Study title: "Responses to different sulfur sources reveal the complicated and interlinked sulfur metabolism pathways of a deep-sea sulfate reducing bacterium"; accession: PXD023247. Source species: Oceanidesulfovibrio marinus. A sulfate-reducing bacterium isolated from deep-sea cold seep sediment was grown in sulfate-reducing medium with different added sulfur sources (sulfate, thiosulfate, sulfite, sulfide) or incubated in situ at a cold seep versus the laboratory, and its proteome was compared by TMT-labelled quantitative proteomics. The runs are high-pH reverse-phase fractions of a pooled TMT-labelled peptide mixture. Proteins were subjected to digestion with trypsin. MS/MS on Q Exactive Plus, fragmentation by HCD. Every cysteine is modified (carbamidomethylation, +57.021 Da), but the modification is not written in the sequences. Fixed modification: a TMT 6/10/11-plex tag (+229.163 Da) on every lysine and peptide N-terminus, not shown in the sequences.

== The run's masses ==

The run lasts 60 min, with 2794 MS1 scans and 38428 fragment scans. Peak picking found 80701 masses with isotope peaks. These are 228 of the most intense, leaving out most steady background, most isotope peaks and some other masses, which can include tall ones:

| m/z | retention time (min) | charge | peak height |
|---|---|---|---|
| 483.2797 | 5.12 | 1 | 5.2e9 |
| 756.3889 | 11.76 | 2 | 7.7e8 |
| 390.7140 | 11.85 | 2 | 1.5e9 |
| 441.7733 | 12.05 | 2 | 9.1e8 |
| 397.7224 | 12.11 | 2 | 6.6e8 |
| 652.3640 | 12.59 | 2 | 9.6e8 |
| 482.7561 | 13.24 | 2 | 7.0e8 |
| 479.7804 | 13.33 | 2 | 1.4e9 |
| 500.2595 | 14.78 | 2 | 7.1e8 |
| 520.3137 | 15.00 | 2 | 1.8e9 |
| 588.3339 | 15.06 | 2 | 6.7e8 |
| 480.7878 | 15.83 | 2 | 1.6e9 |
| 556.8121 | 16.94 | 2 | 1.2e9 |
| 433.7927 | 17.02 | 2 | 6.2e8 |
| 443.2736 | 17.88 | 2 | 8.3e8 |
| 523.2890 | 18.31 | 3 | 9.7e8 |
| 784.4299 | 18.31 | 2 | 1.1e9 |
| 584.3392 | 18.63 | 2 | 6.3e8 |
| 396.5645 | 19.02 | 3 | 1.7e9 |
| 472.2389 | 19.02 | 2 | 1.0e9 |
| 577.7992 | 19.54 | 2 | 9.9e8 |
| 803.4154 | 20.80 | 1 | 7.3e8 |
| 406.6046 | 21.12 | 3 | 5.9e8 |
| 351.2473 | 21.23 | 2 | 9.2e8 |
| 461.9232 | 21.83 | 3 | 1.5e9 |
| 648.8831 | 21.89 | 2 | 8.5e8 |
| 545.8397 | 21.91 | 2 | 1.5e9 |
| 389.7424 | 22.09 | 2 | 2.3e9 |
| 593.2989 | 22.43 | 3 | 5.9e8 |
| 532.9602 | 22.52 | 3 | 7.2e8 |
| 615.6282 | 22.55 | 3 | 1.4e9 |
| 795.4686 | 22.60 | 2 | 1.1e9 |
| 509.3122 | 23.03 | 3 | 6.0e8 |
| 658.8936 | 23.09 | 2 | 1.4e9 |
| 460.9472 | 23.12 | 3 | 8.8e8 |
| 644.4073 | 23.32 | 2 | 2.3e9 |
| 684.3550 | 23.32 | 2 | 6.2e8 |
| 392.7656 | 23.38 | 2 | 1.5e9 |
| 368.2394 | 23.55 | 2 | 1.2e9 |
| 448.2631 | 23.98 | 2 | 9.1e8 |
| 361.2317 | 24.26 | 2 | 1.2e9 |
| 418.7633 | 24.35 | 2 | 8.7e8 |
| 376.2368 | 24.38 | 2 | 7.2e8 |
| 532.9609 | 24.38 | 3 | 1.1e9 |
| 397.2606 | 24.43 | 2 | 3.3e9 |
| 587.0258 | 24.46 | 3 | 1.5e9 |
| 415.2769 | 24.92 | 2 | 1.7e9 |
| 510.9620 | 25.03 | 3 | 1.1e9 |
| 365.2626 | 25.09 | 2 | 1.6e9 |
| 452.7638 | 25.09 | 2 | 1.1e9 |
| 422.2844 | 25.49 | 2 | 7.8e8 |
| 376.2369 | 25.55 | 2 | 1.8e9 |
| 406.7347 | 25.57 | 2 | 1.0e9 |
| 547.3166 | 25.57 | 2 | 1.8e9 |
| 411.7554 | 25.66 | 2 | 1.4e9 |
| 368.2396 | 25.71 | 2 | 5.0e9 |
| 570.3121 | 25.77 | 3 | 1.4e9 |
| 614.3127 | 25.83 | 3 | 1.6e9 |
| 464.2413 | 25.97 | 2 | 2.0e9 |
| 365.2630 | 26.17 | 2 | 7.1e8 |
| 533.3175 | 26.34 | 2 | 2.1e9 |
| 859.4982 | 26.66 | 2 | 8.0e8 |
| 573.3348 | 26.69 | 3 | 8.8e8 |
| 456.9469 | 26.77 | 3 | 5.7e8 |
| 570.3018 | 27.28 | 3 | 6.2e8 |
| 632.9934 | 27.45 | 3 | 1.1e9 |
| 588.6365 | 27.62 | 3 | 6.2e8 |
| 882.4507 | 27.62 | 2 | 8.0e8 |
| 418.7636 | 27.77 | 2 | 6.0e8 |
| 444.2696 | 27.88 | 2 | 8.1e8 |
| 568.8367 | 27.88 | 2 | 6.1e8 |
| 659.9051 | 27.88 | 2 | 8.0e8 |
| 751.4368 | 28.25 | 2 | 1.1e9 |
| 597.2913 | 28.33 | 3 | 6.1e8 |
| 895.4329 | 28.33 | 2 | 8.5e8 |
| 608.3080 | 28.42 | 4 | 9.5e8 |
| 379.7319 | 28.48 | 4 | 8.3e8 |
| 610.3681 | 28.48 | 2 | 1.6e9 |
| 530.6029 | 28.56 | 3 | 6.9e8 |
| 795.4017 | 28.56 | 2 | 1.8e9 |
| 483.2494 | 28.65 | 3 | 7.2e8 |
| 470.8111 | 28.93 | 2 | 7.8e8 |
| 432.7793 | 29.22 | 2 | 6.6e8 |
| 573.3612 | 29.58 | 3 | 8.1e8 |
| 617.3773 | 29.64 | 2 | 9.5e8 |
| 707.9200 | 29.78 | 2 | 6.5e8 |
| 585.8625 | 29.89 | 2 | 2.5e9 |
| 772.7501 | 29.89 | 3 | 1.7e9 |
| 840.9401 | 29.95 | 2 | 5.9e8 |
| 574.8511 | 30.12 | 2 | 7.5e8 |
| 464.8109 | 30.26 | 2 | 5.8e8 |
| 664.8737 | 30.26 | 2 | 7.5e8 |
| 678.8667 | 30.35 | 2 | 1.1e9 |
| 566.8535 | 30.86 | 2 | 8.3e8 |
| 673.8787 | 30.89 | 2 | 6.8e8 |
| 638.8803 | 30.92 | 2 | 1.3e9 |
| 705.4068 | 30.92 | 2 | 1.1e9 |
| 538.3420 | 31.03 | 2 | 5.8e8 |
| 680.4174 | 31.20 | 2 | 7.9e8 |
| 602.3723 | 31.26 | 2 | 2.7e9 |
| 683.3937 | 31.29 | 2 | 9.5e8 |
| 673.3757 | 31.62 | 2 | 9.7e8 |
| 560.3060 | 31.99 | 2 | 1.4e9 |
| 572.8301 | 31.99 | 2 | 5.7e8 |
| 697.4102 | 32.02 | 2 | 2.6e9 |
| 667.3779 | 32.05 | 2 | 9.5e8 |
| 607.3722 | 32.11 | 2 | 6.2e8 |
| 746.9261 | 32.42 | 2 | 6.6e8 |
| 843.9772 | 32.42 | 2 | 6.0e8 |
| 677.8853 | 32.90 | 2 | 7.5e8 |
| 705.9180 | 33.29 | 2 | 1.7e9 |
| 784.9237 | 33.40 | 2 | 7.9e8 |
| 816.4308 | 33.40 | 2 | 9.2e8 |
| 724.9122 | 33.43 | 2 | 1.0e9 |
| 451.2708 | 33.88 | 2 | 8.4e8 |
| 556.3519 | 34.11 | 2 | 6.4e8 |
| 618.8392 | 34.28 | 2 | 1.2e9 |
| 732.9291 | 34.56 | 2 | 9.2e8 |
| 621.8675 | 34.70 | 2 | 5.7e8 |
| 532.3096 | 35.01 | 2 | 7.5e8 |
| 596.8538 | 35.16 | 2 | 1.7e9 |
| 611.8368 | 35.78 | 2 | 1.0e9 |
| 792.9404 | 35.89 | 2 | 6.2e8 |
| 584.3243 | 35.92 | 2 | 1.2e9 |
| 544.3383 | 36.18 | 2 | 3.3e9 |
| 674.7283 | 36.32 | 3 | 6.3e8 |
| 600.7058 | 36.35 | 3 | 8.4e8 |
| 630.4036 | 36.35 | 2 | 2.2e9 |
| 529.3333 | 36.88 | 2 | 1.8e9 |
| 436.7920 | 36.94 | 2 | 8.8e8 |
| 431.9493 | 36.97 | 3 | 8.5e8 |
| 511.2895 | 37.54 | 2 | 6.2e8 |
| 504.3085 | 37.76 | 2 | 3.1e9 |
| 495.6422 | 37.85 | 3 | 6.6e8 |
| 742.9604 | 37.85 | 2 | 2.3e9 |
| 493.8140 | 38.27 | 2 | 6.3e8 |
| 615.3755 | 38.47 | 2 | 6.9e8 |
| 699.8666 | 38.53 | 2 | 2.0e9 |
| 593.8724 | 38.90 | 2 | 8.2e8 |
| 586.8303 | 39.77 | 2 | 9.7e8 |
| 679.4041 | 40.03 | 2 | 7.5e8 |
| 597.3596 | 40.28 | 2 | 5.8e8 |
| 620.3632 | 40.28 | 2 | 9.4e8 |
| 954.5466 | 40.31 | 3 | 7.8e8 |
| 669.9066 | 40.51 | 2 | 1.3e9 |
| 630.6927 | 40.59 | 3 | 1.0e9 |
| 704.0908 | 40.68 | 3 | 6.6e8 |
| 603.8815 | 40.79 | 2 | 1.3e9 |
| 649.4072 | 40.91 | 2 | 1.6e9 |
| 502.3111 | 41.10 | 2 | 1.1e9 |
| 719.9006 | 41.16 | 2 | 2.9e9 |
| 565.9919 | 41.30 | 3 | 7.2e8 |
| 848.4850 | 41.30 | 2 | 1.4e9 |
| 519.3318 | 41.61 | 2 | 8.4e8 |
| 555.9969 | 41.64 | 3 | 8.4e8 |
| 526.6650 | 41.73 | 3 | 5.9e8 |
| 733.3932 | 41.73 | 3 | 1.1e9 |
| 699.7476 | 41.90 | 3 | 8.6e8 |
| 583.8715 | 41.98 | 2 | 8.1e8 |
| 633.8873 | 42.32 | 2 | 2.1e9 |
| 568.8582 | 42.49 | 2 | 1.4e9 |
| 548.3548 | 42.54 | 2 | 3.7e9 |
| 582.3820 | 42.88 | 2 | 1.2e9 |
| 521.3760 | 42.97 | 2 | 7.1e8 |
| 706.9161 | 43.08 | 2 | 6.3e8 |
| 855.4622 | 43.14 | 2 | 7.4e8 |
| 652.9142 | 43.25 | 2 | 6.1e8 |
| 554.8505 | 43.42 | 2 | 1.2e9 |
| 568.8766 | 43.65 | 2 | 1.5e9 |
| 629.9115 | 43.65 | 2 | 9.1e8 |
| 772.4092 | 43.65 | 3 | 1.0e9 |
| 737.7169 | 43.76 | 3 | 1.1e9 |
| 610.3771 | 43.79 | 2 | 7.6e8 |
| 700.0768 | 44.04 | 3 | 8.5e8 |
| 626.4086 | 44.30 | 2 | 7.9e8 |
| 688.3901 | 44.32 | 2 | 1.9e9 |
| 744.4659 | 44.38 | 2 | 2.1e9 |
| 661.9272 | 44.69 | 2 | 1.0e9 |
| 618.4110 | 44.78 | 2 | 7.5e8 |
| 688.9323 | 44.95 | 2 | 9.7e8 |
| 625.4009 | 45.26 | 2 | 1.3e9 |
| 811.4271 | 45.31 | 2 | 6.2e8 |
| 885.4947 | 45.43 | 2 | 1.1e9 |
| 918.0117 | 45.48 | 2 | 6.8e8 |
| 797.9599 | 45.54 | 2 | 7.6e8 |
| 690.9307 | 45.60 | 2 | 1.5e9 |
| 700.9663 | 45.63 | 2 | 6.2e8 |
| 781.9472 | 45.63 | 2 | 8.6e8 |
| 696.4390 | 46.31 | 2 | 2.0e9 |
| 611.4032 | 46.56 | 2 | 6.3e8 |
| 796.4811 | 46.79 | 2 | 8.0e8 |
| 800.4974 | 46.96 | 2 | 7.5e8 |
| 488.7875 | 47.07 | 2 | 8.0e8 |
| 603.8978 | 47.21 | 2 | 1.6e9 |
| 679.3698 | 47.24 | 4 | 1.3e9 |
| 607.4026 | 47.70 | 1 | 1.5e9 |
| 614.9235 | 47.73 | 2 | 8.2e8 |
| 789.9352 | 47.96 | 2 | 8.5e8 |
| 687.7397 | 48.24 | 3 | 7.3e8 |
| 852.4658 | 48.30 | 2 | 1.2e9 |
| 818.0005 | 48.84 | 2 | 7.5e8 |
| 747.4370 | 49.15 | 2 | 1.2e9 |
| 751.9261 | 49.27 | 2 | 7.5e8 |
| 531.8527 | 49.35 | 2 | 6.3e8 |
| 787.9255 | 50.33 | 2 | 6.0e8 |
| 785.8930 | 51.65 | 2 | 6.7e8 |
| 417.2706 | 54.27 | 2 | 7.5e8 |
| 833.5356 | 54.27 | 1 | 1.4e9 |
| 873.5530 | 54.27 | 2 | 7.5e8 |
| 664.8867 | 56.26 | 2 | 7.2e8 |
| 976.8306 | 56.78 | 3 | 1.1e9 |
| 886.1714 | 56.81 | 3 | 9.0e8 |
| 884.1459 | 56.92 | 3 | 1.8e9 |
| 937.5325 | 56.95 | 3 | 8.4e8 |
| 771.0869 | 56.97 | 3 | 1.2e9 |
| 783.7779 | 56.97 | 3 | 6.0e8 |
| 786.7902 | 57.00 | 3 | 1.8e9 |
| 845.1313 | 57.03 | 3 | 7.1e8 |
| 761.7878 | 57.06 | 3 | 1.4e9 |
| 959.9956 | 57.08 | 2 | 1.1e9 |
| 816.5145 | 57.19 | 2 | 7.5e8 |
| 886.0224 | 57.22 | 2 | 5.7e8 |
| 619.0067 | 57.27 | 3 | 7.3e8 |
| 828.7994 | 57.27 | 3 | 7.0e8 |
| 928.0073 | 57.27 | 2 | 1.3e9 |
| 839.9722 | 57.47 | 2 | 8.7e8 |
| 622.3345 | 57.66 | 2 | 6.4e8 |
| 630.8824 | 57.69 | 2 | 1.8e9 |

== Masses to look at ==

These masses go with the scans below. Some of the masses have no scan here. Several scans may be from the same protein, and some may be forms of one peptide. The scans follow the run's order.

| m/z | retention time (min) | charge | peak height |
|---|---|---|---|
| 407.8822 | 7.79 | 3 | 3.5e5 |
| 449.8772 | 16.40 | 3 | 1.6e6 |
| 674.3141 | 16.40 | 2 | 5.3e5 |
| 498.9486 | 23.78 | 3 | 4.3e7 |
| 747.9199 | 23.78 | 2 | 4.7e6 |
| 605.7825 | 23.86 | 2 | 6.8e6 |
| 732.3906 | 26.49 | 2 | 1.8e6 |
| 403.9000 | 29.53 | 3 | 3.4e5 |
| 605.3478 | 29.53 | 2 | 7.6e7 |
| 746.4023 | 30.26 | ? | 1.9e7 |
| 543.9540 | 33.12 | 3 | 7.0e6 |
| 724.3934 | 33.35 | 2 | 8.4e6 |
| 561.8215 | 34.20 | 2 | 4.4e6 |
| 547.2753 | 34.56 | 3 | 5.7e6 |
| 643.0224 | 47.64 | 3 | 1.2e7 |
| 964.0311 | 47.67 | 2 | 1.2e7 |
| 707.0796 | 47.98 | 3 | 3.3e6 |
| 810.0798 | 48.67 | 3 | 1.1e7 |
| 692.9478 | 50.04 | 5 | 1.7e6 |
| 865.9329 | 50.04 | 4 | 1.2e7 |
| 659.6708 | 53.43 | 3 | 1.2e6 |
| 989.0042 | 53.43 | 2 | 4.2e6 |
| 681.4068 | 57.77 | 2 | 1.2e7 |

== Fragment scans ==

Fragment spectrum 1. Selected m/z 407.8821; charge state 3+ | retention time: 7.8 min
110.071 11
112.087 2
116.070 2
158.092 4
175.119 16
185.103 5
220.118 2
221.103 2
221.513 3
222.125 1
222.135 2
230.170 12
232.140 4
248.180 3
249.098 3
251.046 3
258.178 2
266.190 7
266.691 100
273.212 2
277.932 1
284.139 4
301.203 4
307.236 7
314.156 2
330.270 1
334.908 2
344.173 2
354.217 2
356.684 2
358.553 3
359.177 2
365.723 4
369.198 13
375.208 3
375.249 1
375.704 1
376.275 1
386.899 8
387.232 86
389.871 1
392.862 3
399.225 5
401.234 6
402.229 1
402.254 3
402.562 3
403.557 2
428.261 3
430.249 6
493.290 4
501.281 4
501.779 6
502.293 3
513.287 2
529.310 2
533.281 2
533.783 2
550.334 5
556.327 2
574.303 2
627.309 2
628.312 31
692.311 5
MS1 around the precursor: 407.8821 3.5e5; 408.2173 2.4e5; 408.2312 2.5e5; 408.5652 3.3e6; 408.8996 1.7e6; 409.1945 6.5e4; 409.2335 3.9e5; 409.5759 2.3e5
Peptide matches: not identified

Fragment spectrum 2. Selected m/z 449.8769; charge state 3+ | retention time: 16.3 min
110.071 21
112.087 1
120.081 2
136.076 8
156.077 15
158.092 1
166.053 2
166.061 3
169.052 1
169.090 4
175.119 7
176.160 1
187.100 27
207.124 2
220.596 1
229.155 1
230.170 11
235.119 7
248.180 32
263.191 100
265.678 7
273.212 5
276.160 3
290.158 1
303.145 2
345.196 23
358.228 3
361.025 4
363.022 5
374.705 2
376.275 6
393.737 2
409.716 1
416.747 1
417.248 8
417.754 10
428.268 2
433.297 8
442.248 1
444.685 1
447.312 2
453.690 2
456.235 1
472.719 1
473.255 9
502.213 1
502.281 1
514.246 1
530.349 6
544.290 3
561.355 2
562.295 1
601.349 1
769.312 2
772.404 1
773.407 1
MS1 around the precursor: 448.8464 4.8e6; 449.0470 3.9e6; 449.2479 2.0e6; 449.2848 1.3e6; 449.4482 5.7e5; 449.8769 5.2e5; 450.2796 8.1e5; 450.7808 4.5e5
Peptide matches:
1. DPHSYDTFH: 99%
Labelled peaks: 110.071 imm H; 120.081 imm F; 136.076 imm Y; 156.077 y(1); 230.170 tag ion; 290.158 b(3)^2+; 303.145 y(2); 345.196 b(1); 442.248 b(2); 444.685 y(7)-18^2+; 453.690 y(7)^2+; 472.719 b(6)^2+; 502.213 y(8)^2+; 769.312 y(6)

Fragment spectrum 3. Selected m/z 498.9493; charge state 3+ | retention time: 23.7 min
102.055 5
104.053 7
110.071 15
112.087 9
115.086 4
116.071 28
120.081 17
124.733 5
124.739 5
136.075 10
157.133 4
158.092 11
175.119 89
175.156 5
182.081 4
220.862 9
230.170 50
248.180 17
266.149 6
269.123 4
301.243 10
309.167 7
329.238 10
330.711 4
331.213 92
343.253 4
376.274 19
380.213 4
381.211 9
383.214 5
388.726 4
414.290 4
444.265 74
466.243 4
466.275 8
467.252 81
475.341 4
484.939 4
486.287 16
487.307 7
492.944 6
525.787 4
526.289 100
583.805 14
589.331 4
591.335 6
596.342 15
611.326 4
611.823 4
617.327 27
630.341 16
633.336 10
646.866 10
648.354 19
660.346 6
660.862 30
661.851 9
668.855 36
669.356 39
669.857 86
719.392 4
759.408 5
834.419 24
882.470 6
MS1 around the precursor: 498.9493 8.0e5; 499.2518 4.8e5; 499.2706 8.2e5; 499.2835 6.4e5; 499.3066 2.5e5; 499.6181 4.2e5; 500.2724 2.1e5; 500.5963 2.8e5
Peptide matches:
1. VDFGADKER: 99%
Labelled peaks: 102.055 imm E; 112.087 imm R-17; 120.081 imm F; 158.092 y(1)-17; 175.119 y(1); 230.170 tag ion; 301.243 a(1); 329.238 b(1); 331.213 y(3)^2+; 380.213 y(4)-17^2+; 388.726 y(4)^2+; 444.265 b(2); 487.307 internal-KE; 492.944 precursor-18^3+; 526.289 y(7)^2+; 583.805 y(8)^2+; 591.335 b(3); 596.342 b(7)^2+; 630.341 b(4)-18; 648.354 b(4); 660.862 b(8)^2+; 719.392 b(5); 834.419 b(6)

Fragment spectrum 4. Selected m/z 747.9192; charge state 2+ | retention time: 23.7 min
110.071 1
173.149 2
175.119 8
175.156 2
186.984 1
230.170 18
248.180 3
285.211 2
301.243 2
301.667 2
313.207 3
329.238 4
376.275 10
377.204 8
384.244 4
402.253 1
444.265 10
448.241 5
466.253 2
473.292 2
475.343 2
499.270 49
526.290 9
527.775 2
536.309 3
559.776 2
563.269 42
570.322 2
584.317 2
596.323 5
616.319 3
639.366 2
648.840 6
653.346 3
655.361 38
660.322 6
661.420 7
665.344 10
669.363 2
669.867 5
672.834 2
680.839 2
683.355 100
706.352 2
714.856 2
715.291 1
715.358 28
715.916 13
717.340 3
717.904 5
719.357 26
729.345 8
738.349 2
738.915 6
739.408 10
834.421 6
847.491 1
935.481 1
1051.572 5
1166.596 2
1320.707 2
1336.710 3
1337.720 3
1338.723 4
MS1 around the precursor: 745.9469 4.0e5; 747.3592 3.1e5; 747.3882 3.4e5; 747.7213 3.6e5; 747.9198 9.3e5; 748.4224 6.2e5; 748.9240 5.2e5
The same neutral mass as scan 3, in a different charge state and at about the same time. Recurring here: scan 3's b(1), b(2), b(6), y(1) and y(7)^2+.
Peptide matches:
1. VDFGADKER: 90%
Labelled peaks: 175.119 y(1); 230.170 tag ion; 301.243 a(1); 329.238 b(1); 444.265 b(2); 526.290 y(7)^2+; 661.420 y(3); 738.915 precursor-18^2+; 739.408 precursor-17^2+; 834.421 b(6); 847.491 y(5); 1051.572 y(7); 1166.596 y(8); 1320.707 b(8)

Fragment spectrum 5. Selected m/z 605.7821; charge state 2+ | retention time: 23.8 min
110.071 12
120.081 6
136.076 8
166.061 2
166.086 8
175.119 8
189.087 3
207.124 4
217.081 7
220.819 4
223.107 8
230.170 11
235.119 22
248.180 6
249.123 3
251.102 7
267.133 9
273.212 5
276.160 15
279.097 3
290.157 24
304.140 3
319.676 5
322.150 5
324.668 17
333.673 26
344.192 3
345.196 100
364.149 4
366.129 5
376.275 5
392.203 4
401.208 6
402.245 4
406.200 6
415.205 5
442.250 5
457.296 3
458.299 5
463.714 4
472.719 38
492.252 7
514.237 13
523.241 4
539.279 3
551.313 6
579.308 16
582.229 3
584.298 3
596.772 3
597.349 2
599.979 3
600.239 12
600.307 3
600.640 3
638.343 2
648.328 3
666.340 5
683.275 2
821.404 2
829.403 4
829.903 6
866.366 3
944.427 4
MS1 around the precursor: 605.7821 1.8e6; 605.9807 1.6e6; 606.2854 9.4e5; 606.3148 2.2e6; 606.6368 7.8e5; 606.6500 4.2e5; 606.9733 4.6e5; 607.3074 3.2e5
Relative to scan 2, the neutral mass is about 137.06 Da lighter. Recurring here: that scan's b(1), b(2) and b(6)^2+. Moved by the same mass: scan 2's y(2) to 166.086 (y(1) here).
Peptide matches:
1. DPHSYDTF: 99%
Labelled peaks: 110.071 imm H; 120.081 imm F; 136.076 imm Y; 166.086 y(1); 189.087 internal-DT-28; 207.124 internal-PH-28; 217.081 internal-DT; 223.107 internal-SY-28; 230.170 tag ion; 235.119 internal-PH; 249.123 y(2)-18; 251.102 internal-SY; 267.133 y(2); 279.097 internal-YD; 304.140 internal-PHS-18; 322.150 internal-PHS; 324.668 b(4)-18^2+; 333.673 b(4)^2+; 345.196 b(1); 364.149 y(3)-18; 366.129 internal-SYD; 406.200 b(5)-18^2+; 415.205 b(5)^2+; 442.250 b(2); 463.714 b(6)-18^2+; 472.719 b(6)^2+; 514.237 b(7)-18^2+; 523.241 b(7)^2+; 551.313 a(3); 579.308 b(3); 596.772 precursor-18^2+; 600.239 internal-PHSYD; 638.343 a(4); 648.328 b(4)-18; 666.340 b(4); 829.403 b(5); 866.366 y(7); 944.427 b(6)

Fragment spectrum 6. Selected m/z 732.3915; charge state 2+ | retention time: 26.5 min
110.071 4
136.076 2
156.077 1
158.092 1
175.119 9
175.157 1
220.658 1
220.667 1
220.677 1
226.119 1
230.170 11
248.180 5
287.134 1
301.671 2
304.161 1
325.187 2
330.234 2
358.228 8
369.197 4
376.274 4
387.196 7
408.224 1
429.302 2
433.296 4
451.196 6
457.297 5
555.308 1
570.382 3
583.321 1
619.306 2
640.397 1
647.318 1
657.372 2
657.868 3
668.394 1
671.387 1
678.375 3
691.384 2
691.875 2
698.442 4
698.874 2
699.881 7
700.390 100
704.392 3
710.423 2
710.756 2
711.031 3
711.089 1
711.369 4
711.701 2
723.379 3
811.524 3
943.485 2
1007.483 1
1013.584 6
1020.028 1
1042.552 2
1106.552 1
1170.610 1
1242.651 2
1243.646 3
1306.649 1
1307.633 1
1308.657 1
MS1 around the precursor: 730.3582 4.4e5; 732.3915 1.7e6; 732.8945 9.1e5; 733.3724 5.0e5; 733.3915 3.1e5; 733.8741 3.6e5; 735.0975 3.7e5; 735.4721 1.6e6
Peptide matches:
1. QVLQISDM[Oxidation]ER: 99%
Labelled peaks: 158.092 y(1)-17; 175.119 y(1); 230.170 tag ion; 287.134 y(2)-17; 304.161 y(2); 330.234 a(1); 358.228 b(1); 387.196 y(3)-64; 429.302 a(2); 451.196 y(3); 457.297 b(2); 570.382 b(3); 698.442 b(4); 700.390 precursor-64^2+; 723.379 precursor-18^2+; 811.524 b(5); 943.485 y(8)-64; 1007.483 y(8); 1013.584 b(7); 1042.552 y(9)-64; 1106.552 y(9)

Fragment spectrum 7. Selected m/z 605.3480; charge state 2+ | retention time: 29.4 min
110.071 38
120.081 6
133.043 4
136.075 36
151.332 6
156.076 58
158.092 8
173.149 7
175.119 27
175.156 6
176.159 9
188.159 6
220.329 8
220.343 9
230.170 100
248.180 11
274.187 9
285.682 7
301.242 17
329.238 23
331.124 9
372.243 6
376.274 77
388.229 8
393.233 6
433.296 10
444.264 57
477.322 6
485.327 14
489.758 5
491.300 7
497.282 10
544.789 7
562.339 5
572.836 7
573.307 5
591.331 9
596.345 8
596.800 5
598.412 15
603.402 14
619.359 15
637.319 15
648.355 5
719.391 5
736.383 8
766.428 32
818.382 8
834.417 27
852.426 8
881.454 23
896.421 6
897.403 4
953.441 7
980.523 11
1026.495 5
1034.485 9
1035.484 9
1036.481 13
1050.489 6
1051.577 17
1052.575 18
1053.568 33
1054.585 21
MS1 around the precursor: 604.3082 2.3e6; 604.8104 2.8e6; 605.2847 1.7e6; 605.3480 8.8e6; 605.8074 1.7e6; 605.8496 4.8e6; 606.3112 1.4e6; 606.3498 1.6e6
Compared with scan 4, the neutral mass is about 285.14 Da lighter. Recurring here: that scan's b(1), b(2) and b(6). Moved by the same mass: that scan's y(3) to 376.274 (y(1) here), y(5) to 562.339 (y(3) here), y(7) to 766.428 (y(5) here), y(8) to 881.454 (y(6) here).
Peptide matches:
1. VDFGADK: 99%
Labelled peaks: 120.081 imm F; 230.170 tag ion; 301.242 a(1); 329.238 b(1); 376.274 y(1); 444.264 b(2); 491.300 y(2); 562.339 y(3); 591.331 b(3); 596.345 precursor-18^2+; 619.359 y(4); 648.355 b(4); 719.391 b(5); 766.428 y(5); 834.417 b(6); 881.454 y(6)

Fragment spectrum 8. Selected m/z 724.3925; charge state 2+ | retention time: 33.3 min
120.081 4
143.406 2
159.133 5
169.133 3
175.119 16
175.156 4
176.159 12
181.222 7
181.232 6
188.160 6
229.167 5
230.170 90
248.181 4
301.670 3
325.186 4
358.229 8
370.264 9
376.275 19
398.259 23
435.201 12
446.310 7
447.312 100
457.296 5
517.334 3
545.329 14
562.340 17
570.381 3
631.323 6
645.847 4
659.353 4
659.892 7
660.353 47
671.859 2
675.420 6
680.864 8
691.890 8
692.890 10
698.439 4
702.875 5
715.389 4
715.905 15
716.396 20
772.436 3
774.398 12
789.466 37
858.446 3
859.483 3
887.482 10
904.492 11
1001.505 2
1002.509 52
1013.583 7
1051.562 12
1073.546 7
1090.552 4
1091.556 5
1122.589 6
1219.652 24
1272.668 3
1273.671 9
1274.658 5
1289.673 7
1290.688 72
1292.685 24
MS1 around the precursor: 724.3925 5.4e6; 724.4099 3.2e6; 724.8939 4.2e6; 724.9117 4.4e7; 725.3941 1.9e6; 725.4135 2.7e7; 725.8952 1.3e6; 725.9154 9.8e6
Relative to scan 6, this peptide measures about 16.00 Da lighter. The peaks in common include scan 6's b(1), b(2), b(3), b(4), b(7) and y(1). Moved by the same mass: scan 6's y(3) to 435.201, y(9) to 1090.552.
Peptide matches:
1. QVLQISDMER: 65%
Labelled peaks: 175.119 y(1); 230.170 tag ion; 358.229 b(1); 435.201 y(3); 457.296 b(2); 570.381 b(3); 698.439 b(4); 715.389 precursor-18^2+; 1013.583 b(7); 1090.552 y(9); 1091.556 y(9) M+1; 1273.671 b(9)

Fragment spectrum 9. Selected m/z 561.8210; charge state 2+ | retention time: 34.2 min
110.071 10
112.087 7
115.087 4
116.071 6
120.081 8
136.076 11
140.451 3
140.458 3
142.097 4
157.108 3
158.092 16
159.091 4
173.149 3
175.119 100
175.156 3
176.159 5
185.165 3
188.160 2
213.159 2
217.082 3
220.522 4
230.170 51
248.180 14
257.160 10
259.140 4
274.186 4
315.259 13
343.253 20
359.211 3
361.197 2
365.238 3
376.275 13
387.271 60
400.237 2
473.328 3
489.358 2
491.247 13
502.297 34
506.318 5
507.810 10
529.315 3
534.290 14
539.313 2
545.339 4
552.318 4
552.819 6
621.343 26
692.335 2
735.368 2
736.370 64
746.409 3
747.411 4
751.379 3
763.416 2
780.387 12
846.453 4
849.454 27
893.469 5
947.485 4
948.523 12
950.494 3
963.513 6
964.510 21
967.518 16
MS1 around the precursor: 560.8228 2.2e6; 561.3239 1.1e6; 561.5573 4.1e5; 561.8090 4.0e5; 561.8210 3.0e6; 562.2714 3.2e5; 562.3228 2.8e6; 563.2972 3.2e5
Peptide matches:
1. IYDDLVR: 99%
Labelled peaks: 112.087 imm R-17; 136.076 imm Y; 157.108 y(1)-18; 158.092 y(1)-17; 175.119 y(1); 185.165 internal-LV-28; 213.159 internal-LV; 230.170 tag ion; 257.160 y(2)-17; 274.186 y(2); 315.259 a(1); 343.253 b(1); 387.271 y(3); 502.297 y(4); 506.318 b(2); 552.819 precursor-18^2+; 621.343 b(3); 736.370 b(4); 780.387 y(6); 849.454 b(5); 948.523 b(6)

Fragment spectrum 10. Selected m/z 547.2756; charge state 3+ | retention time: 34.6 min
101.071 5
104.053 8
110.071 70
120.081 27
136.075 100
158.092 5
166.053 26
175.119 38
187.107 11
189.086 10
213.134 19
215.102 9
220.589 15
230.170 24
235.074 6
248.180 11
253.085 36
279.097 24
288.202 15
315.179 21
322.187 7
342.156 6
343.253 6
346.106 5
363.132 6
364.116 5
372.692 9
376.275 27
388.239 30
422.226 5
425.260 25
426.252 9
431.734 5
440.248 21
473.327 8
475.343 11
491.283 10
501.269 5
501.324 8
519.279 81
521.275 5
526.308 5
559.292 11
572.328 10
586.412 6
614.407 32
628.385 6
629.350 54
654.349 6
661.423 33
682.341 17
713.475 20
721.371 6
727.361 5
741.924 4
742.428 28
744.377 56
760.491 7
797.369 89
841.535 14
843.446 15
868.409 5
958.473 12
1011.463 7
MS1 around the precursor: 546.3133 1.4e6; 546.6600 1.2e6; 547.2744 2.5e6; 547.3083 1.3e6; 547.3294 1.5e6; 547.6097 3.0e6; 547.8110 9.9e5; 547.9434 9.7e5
Peptide matches:
1. GTMYDVDGFHIR: 99%
Labelled peaks: 104.053 imm M; 110.071 imm H; 120.081 imm F; 136.075 imm Y; 158.092 y(1)-17; 175.119 y(1); 187.107 internal-DV-28; 213.134 y(3)^2+; 215.102 internal-DV; 230.170 tag ion; 279.097 internal-YD; 288.202 y(2); 315.179 y(5)^2+; 342.156 internal-GFH; 372.692 y(6)^2+; 388.239 b(2); 422.226 y(7)^2+; 425.260 y(3); 491.283 a(3); 501.269 b(3)-18; 519.279 b(3); 572.328 y(4); 629.350 y(5); 654.349 a(4); 682.341 b(4); 744.377 y(6); 797.369 b(5); 843.446 y(7); 958.473 y(8); 1011.463 b(7)

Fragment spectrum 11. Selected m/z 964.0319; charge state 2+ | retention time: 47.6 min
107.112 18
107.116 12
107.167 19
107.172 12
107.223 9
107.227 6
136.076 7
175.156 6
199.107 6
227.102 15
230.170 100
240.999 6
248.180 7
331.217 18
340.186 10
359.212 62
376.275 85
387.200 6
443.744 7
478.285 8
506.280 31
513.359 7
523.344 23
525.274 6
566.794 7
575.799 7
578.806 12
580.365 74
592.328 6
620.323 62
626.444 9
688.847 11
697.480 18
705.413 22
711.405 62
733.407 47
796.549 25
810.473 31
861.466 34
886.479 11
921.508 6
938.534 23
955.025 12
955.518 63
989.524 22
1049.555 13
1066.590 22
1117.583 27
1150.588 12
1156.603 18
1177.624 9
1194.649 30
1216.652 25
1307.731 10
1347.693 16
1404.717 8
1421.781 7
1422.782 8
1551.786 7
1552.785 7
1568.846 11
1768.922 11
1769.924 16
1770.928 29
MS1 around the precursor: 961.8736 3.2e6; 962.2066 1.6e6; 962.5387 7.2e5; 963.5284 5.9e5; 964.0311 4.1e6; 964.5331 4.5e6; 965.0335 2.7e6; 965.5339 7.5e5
Peptide matches:
1. EFNIQQQVMGFK: 99%
Labelled peaks: 230.170 tag ion; 331.217 a(1); 359.212 b(1); 376.275 y(1); 478.285 a(2); 506.280 b(2); 523.344 y(2); 580.365 y(3); 592.328 a(3); 620.323 b(3); 705.413 a(4); 711.405 y(4); 733.407 b(4); 810.473 y(5); 861.466 b(5); 921.508 y(6)-17; 938.534 y(6); 955.025 precursor-18^2+; 955.518 precursor-17^2+; 989.524 b(6); 1049.555 y(7)-17; 1066.590 y(7); 1117.583 b(7); 1177.624 y(8)-17; 1194.649 y(8); 1216.652 b(8); 1307.731 y(9); 1347.693 b(9); 1404.717 b(10); 1421.781 y(10); 1422.782 y(10) M+1; 1551.786 b(11); 1552.785 b(11) M+1; 1568.846 y(11)

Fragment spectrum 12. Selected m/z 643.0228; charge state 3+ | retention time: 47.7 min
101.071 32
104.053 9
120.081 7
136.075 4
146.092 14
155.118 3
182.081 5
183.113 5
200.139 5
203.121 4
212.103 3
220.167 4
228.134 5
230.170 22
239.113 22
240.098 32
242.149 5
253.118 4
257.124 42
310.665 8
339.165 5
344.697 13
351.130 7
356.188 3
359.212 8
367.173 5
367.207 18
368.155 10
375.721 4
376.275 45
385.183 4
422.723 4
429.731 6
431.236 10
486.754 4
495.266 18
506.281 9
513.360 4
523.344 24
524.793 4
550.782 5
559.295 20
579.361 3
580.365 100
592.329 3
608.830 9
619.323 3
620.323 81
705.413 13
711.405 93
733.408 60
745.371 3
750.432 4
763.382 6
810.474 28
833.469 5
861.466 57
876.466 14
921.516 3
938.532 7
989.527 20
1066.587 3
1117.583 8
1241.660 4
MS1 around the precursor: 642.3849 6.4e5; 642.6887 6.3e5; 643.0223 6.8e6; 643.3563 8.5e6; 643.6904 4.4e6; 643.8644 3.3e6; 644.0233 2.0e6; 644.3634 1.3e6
Same neutral mass as scan 11, at another charge and at about the same time. Recurring here: that scan's b(7), y(1), y(2), y(3), y(4), y(5), y(6) and y(7).
Peptide matches:
1. EFNIQQQVMGFK: 99%
Labelled peaks: 101.071 imm Q; 104.053 imm M; 120.081 imm F; 200.139 internal-NI-28; 228.134 internal-NI; 230.170 tag ion; 242.149 internal-IQ; 257.124 internal-QQ; 359.212 b(1); 376.275 y(1); 385.183 internal-QQQ; 506.281 b(2); 523.344 y(2); 580.365 y(3); 592.329 a(3); 620.323 b(3); 705.413 a(4); 711.405 y(4); 733.408 b(4); 810.474 y(5); 833.469 a(5); 861.466 b(5); 938.532 y(6); 989.527 b(6); 1066.587 y(7); 1117.583 b(7)

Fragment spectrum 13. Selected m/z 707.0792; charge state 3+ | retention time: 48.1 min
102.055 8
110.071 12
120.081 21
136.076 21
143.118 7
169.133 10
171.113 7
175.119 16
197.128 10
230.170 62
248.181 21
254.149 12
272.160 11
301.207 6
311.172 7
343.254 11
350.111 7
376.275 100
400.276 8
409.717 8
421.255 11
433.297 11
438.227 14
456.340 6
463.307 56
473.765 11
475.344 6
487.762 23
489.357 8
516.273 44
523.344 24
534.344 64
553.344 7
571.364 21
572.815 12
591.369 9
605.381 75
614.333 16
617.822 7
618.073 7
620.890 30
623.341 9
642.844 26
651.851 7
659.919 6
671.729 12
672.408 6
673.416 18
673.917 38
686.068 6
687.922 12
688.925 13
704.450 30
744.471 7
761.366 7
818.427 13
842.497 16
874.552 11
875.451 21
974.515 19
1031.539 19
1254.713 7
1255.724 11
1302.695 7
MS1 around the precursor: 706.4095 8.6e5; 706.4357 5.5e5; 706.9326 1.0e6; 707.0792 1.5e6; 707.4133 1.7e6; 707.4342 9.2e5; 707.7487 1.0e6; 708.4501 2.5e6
Peptide matches:
1. ALEM[Oxidation]GAGVGLTGLVAASK: 99%
Labelled peaks: 102.055 imm E; 230.170 tag ion; 254.149 internal-GLT-18; 272.160 internal-GLT; 301.207 b(1); 376.275 y(1); 463.307 y(2); 534.344 y(3); 605.381 y(4); 704.450 y(5); 818.427 b(6); 874.552 y(7); 875.451 b(7); 974.515 b(8); 1031.539 b(9); 1302.695 b(12)

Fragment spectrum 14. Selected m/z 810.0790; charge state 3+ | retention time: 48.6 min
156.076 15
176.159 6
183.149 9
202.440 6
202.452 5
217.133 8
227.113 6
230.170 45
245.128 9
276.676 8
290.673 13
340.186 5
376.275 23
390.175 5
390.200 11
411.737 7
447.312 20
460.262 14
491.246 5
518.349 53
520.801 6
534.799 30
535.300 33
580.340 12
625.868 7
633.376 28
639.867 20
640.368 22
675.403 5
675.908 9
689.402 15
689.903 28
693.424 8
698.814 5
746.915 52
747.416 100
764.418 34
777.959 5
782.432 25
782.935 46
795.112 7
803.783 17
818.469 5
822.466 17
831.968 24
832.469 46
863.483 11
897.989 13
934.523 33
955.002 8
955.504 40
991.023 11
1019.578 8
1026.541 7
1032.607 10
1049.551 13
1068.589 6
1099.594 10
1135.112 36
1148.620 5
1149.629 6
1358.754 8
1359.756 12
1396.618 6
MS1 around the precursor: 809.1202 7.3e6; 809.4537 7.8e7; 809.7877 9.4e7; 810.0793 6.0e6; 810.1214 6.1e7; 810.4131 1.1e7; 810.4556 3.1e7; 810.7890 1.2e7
Peptide matches:
1. HNVLEPLPFEDGSFGAVYAH: 90%
Labelled peaks: 156.076 y(1); 227.113 y(2); 230.170 tag ion; 245.128 y(4)^2+; 290.673 b(3)^2+; 390.175 y(3); 411.737 b(5)^2+; 460.262 b(6)^2+; 580.340 b(3); 693.424 b(4); 698.814 y(13)^2+; 822.466 b(5); 1032.607 b(7); 1396.618 y(13)

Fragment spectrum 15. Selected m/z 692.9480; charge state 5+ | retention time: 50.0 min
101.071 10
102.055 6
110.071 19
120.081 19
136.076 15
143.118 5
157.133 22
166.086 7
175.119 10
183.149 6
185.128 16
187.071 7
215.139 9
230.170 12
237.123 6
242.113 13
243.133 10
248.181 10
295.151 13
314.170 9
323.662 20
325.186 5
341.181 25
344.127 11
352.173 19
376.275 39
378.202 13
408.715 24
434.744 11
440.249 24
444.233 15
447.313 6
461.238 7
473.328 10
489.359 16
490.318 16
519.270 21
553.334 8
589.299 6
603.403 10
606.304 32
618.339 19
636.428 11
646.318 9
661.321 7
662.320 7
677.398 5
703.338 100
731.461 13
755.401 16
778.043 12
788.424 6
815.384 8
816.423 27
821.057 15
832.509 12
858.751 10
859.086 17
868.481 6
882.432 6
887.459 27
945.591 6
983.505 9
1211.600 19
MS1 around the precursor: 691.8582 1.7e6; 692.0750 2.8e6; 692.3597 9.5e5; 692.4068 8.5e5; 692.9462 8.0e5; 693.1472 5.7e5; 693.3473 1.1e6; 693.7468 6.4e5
Peptide matches:
1. ACAGGGLALEALDHLQEGEQPMDLHVACLR: 99%
Labelled peaks: 101.071 imm Q; 102.055 imm E; 110.071 imm H; 157.133 internal-LA-28; 175.119 y(1); 185.128 internal-LA; 187.071 internal-EG; 215.139 internal-LE-28; 230.170 tag ion; 243.133 internal-LE; 314.170 internal-ALE; 344.127 internal-PMD; 378.202 y(6)^2+; 434.744 y(7)^2+; 461.238 b(2); 519.270 y(4); 589.299 b(4); 606.304 y(10)^2+; 618.339 y(5); 646.318 b(5); 661.321 y(11)-18^2+; 703.338 b(6); 755.401 y(6); 778.043 y(20)^3+; 788.424 a(7); 816.423 b(7); 821.057 y(21)^3+; 858.751 y(22)^3+; 859.086 y(22)^3+ M+1; 868.481 y(7); 882.432 y(23)^3+; 887.459 b(8); 983.505 y(8); 1211.600 y(10)

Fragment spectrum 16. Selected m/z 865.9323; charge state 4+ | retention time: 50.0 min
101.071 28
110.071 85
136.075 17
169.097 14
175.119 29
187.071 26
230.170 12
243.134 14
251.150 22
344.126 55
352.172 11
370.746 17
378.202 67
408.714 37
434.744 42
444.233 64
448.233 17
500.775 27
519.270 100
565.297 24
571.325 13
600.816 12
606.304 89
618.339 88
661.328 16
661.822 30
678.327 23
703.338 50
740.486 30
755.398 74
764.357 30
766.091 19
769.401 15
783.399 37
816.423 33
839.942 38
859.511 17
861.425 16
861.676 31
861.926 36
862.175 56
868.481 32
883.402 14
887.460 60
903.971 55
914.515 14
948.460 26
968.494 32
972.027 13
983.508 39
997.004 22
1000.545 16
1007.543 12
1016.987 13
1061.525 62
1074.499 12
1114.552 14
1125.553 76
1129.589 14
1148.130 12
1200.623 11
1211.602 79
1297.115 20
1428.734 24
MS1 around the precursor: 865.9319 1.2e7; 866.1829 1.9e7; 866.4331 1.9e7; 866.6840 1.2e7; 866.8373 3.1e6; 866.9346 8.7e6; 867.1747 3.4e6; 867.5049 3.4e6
Same neutral mass as scan 15, at another charge and at about the same time. The peaks in common include scan 15's y(5), y(6), y(6)^2+, y(7), y(7)^2+, y(8), y(10) and y(10)^2+.
Peptide matches:
1. ACAGGGLALEALDHLQEGEQPMDLHVACLR: 99%
Labelled peaks: 101.071 imm Q; 110.071 imm H; 175.119 y(1); 187.071 internal-EG; 230.170 tag ion; 243.134 internal-LE; 251.150 internal-HL; 344.126 internal-PMD; 378.202 y(6)^2+; 434.744 y(7)^2+; 448.233 y(3); 519.270 y(4); 606.304 y(10)^2+; 618.339 y(5); 661.328 y(11)-18^2+; 661.822 y(11)-17^2+; 678.327 y(17)^3+; 703.338 b(6); 755.398 y(6); 783.399 b(14)^2+; 816.423 b(7); 839.942 b(15)^2+; 861.425 precursor-18^4+; 861.676 precursor-17^4+; 861.926 precursor-17^4+ M+1; 862.175 precursor-17^4+ M+2; 868.481 y(7); 883.402 y(15)-17^2+; 887.460 b(8); 903.971 b(16)^2+; 948.460 y(16)^2+; 968.494 b(17)^2+; 983.508 y(8); 997.004 b(18)^2+; 1000.545 b(9); 1016.987 y(17)^2+; 1061.525 b(19)^2+; 1074.499 y(18)^2+; 1114.552 y(9); 1125.553 b(20)^2+; 1129.589 b(10); 1200.623 b(11); 1211.602 y(10); 1297.115 b(23)^2+; 1428.734 b(13)

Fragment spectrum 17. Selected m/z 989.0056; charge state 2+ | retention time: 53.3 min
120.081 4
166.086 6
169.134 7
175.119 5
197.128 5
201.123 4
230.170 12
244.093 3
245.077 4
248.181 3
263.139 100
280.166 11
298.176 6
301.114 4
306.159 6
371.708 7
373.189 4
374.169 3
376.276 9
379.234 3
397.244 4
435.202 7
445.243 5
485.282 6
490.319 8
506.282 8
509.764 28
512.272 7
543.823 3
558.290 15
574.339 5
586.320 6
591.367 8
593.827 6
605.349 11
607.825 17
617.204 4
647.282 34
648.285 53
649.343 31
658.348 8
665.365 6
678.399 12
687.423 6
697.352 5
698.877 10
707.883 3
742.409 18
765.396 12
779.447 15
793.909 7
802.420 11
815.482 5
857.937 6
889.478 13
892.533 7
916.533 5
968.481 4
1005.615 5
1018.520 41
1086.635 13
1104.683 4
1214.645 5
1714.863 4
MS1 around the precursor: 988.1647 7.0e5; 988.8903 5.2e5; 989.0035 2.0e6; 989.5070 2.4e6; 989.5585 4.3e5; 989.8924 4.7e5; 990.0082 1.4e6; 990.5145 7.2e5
Peptide matches:
1. FEVHFEPVTVDGQPF: 99%
Labelled peaks: 120.081 imm F; 166.086 y(1); 169.134 internal-PV-28; 197.128 internal-PV; 201.123 internal-VT; 230.170 tag ion; 263.139 y(2); 280.166 internal-PVT-18; 298.176 internal-PVT; 301.114 internal-DGQ; 373.189 y(3)-18; 374.169 y(3)-17; 397.244 internal-PVTV; 506.282 b(2); 512.272 internal-PVTVD; 558.290 b(7)^2+; 605.349 b(3); 607.825 b(8)^2+; 649.343 b(9)-18^2+; 658.348 b(9)^2+; 698.877 b(10)-18^2+; 707.883 b(10)^2+; 742.409 b(4); 765.396 b(11)^2+; 793.909 b(12)^2+; 857.937 b(13)^2+; 889.478 b(5); 1018.520 b(6); 1214.645 b(8); 1714.863 b(13)

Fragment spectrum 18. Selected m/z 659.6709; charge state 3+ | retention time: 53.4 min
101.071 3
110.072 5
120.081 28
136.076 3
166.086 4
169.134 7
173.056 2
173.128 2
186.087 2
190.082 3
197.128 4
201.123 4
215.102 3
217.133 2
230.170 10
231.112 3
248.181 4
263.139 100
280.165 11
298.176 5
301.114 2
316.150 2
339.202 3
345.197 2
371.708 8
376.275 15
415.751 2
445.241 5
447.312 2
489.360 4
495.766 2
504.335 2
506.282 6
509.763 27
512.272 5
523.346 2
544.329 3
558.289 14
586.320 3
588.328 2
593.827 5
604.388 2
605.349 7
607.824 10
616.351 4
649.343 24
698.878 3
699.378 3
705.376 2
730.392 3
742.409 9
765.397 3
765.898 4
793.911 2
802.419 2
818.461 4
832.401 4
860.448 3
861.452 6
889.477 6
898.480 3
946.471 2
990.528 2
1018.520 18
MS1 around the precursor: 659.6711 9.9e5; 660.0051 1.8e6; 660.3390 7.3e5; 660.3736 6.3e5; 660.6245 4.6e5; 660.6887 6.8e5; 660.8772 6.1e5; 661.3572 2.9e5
The same neutral mass as scan 17, at another charge and at about the same time. Shared peaks include that scan's b(5), b(6), b(7)^2+, b(8)^2+, b(11)^2+, b(12)^2+, y(1) and y(2).
Peptide matches:
1. FEVHFEPVTVDGQPF: 99%
Labelled peaks: 101.071 imm Q; 110.072 imm H; 120.081 imm F; 166.086 y(1); 169.134 internal-PV-28; 173.056 internal-DG; 173.128 internal-VT-28; 186.087 internal-GQ; 197.128 internal-PV; 201.123 internal-VT; 215.102 internal-VD; 230.170 tag ion; 263.139 y(2); 280.165 internal-PVT-18; 298.176 internal-PVT; 301.114 internal-DGQ; 316.150 internal-TVD; 371.708 b(4)^2+; 445.241 b(5)^2+; 506.282 b(2); 509.763 b(6)^2+; 512.272 internal-PVTVD; 558.289 b(7)^2+; 605.349 b(3); 607.824 b(8)^2+; 649.343 b(9)-18^2+; 698.878 b(10)-18^2+; 699.378 b(10)-18^2+ M+1; 742.409 b(4); 765.397 b(11)^2+; 765.898 b(11)^2+ M+1; 793.911 b(12)^2+; 889.477 b(5); 990.528 a(6); 1018.520 b(6)

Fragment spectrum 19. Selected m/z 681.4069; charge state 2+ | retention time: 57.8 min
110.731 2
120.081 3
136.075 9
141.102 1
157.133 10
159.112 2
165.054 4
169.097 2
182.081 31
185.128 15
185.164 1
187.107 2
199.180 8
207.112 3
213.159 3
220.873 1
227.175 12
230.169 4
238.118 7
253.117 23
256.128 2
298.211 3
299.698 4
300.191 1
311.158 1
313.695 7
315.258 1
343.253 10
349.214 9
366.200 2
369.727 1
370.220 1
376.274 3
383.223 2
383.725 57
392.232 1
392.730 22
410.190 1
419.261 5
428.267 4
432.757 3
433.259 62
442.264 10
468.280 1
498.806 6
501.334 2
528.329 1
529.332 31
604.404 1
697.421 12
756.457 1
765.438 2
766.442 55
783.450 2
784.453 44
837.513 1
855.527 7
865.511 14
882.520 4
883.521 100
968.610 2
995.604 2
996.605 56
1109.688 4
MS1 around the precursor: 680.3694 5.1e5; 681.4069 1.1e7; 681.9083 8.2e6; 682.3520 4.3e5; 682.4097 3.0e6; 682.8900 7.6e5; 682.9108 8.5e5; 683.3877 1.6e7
Peptide matches:
1. LWPASVLLAY: 99%
Labelled peaks: 136.075 imm Y; 141.102 internal-PA-28; 157.133 internal-LA-28; 159.112 internal-SV-28; 169.097 internal-PA; 182.081 y(1); 185.128 internal-LA; 185.164 internal-VL-28; 187.107 internal-SV; 199.180 internal-LL-28; 213.159 internal-VL; 227.175 internal-LL; 230.169 tag ion; 238.118 internal-PAS-18; 253.117 y(2); 256.128 internal-PAS; 298.211 internal-LLA; 300.191 internal-SVL; 315.258 a(1); 343.253 b(1); 366.200 y(3); 468.280 internal-PASVL; 501.334 a(2); 529.332 b(2); 697.421 b(4); 756.457 a(5); 766.442 b(5)-18; 784.453 b(5); 855.527 a(6); 865.511 b(6)-18; 883.521 b(6); 968.610 a(7); 996.605 b(7); 1109.688 b(8)

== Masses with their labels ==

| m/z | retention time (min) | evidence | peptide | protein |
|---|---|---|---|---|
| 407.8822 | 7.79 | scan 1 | not assigned | - |
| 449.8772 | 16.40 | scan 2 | DPHSYDTFH | Uncharacterized protein (A0A6P1ZIW0) |
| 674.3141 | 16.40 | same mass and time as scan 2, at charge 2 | DPHSYDTFH | Uncharacterized protein (A0A6P1ZIW0) |
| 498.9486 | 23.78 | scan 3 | VDFGADKER | Methyltransferase (A0A6P1ZED9) |
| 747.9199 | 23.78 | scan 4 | VDFGADKER | Methyltransferase (A0A6P1ZED9) |
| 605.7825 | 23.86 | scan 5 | DPHSYDTF | Uncharacterized protein (A0A6P1ZIW0) |
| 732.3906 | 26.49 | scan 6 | QVLQISDM[Oxidation]ER | Methyltransferase (A0A6P1ZED9) |
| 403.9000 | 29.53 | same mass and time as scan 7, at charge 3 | VDFGADK | Methyltransferase (A0A6P1ZED9) |
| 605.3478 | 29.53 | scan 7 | VDFGADK | Methyltransferase (A0A6P1ZED9) |
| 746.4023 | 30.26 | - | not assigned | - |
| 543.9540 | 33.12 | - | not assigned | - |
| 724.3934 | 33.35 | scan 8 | QVLQISDMER (uncertain) | Methyltransferase (A0A6P1ZED9), if the peptide is right |
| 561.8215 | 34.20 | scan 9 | IYDDLVR | Uncharacterized protein (A0A6P1ZIW0) |
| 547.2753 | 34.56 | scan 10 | GTMYDVDGFHIR | Class I SAM-dependent methyltransferase (A0ABX6NB47) |
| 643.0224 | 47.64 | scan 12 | EFNIQQQVMGFK | Methyltransferase (A0A6P1ZED9) |
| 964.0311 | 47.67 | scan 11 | EFNIQQQVMGFK | Methyltransferase (A0A6P1ZED9) |
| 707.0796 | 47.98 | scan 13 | ALEM[Oxidation]GAGVGLTGLVAASK | Methyltransferase (A0A6P1ZED9) |
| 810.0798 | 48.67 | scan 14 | HNVLEPLPFEDGSFGAVYAH | Class I SAM-dependent methyltransferase (A0ABX6NB47) |
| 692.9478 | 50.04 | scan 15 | ACAGGGLALEALDHLQEGEQPMDLHVACLR | Class I SAM-dependent methyltransferase (A0ABX6NB47) |
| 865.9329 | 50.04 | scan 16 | ACAGGGLALEALDHLQEGEQPMDLHVACLR | Class I SAM-dependent methyltransferase (A0ABX6NB47) |
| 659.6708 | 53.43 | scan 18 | FEVHFEPVTVDGQPF | Methyltransferase (A0A6P1ZED9) |
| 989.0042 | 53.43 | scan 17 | FEVHFEPVTVDGQPF | Methyltransferase (A0A6P1ZED9) |
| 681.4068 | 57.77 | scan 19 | LWPASVLLAY | Methyltransferase (A0A6P1ZED9) |

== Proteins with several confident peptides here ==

- Scans 2, 5 and 9: 3 peptides of Uncharacterized protein (DQK91_08525, A0A6P1ZIW0). These scans cover residues 50-58 and 109-115 of its 127 residues.
- Scans 3, 4, 6, 7, 11, 12, 13, 17, 18 and 19: 7 peptides of Methyltransferase (DQK91_15045, A0A6P1ZED9). These scans cover residues 29-53, 75-84, 97-114, 149-157 and 218-229 of its 258 residues. Scan 8 may belong here too.
- Scans 10, 14, 15 and 16: 3 peptides of Class I SAM-dependent methyltransferase (E8L03_02225, A0ABX6NB47). These scans cover residues 105-124, 173-184 and 193-222 of its 257 residues.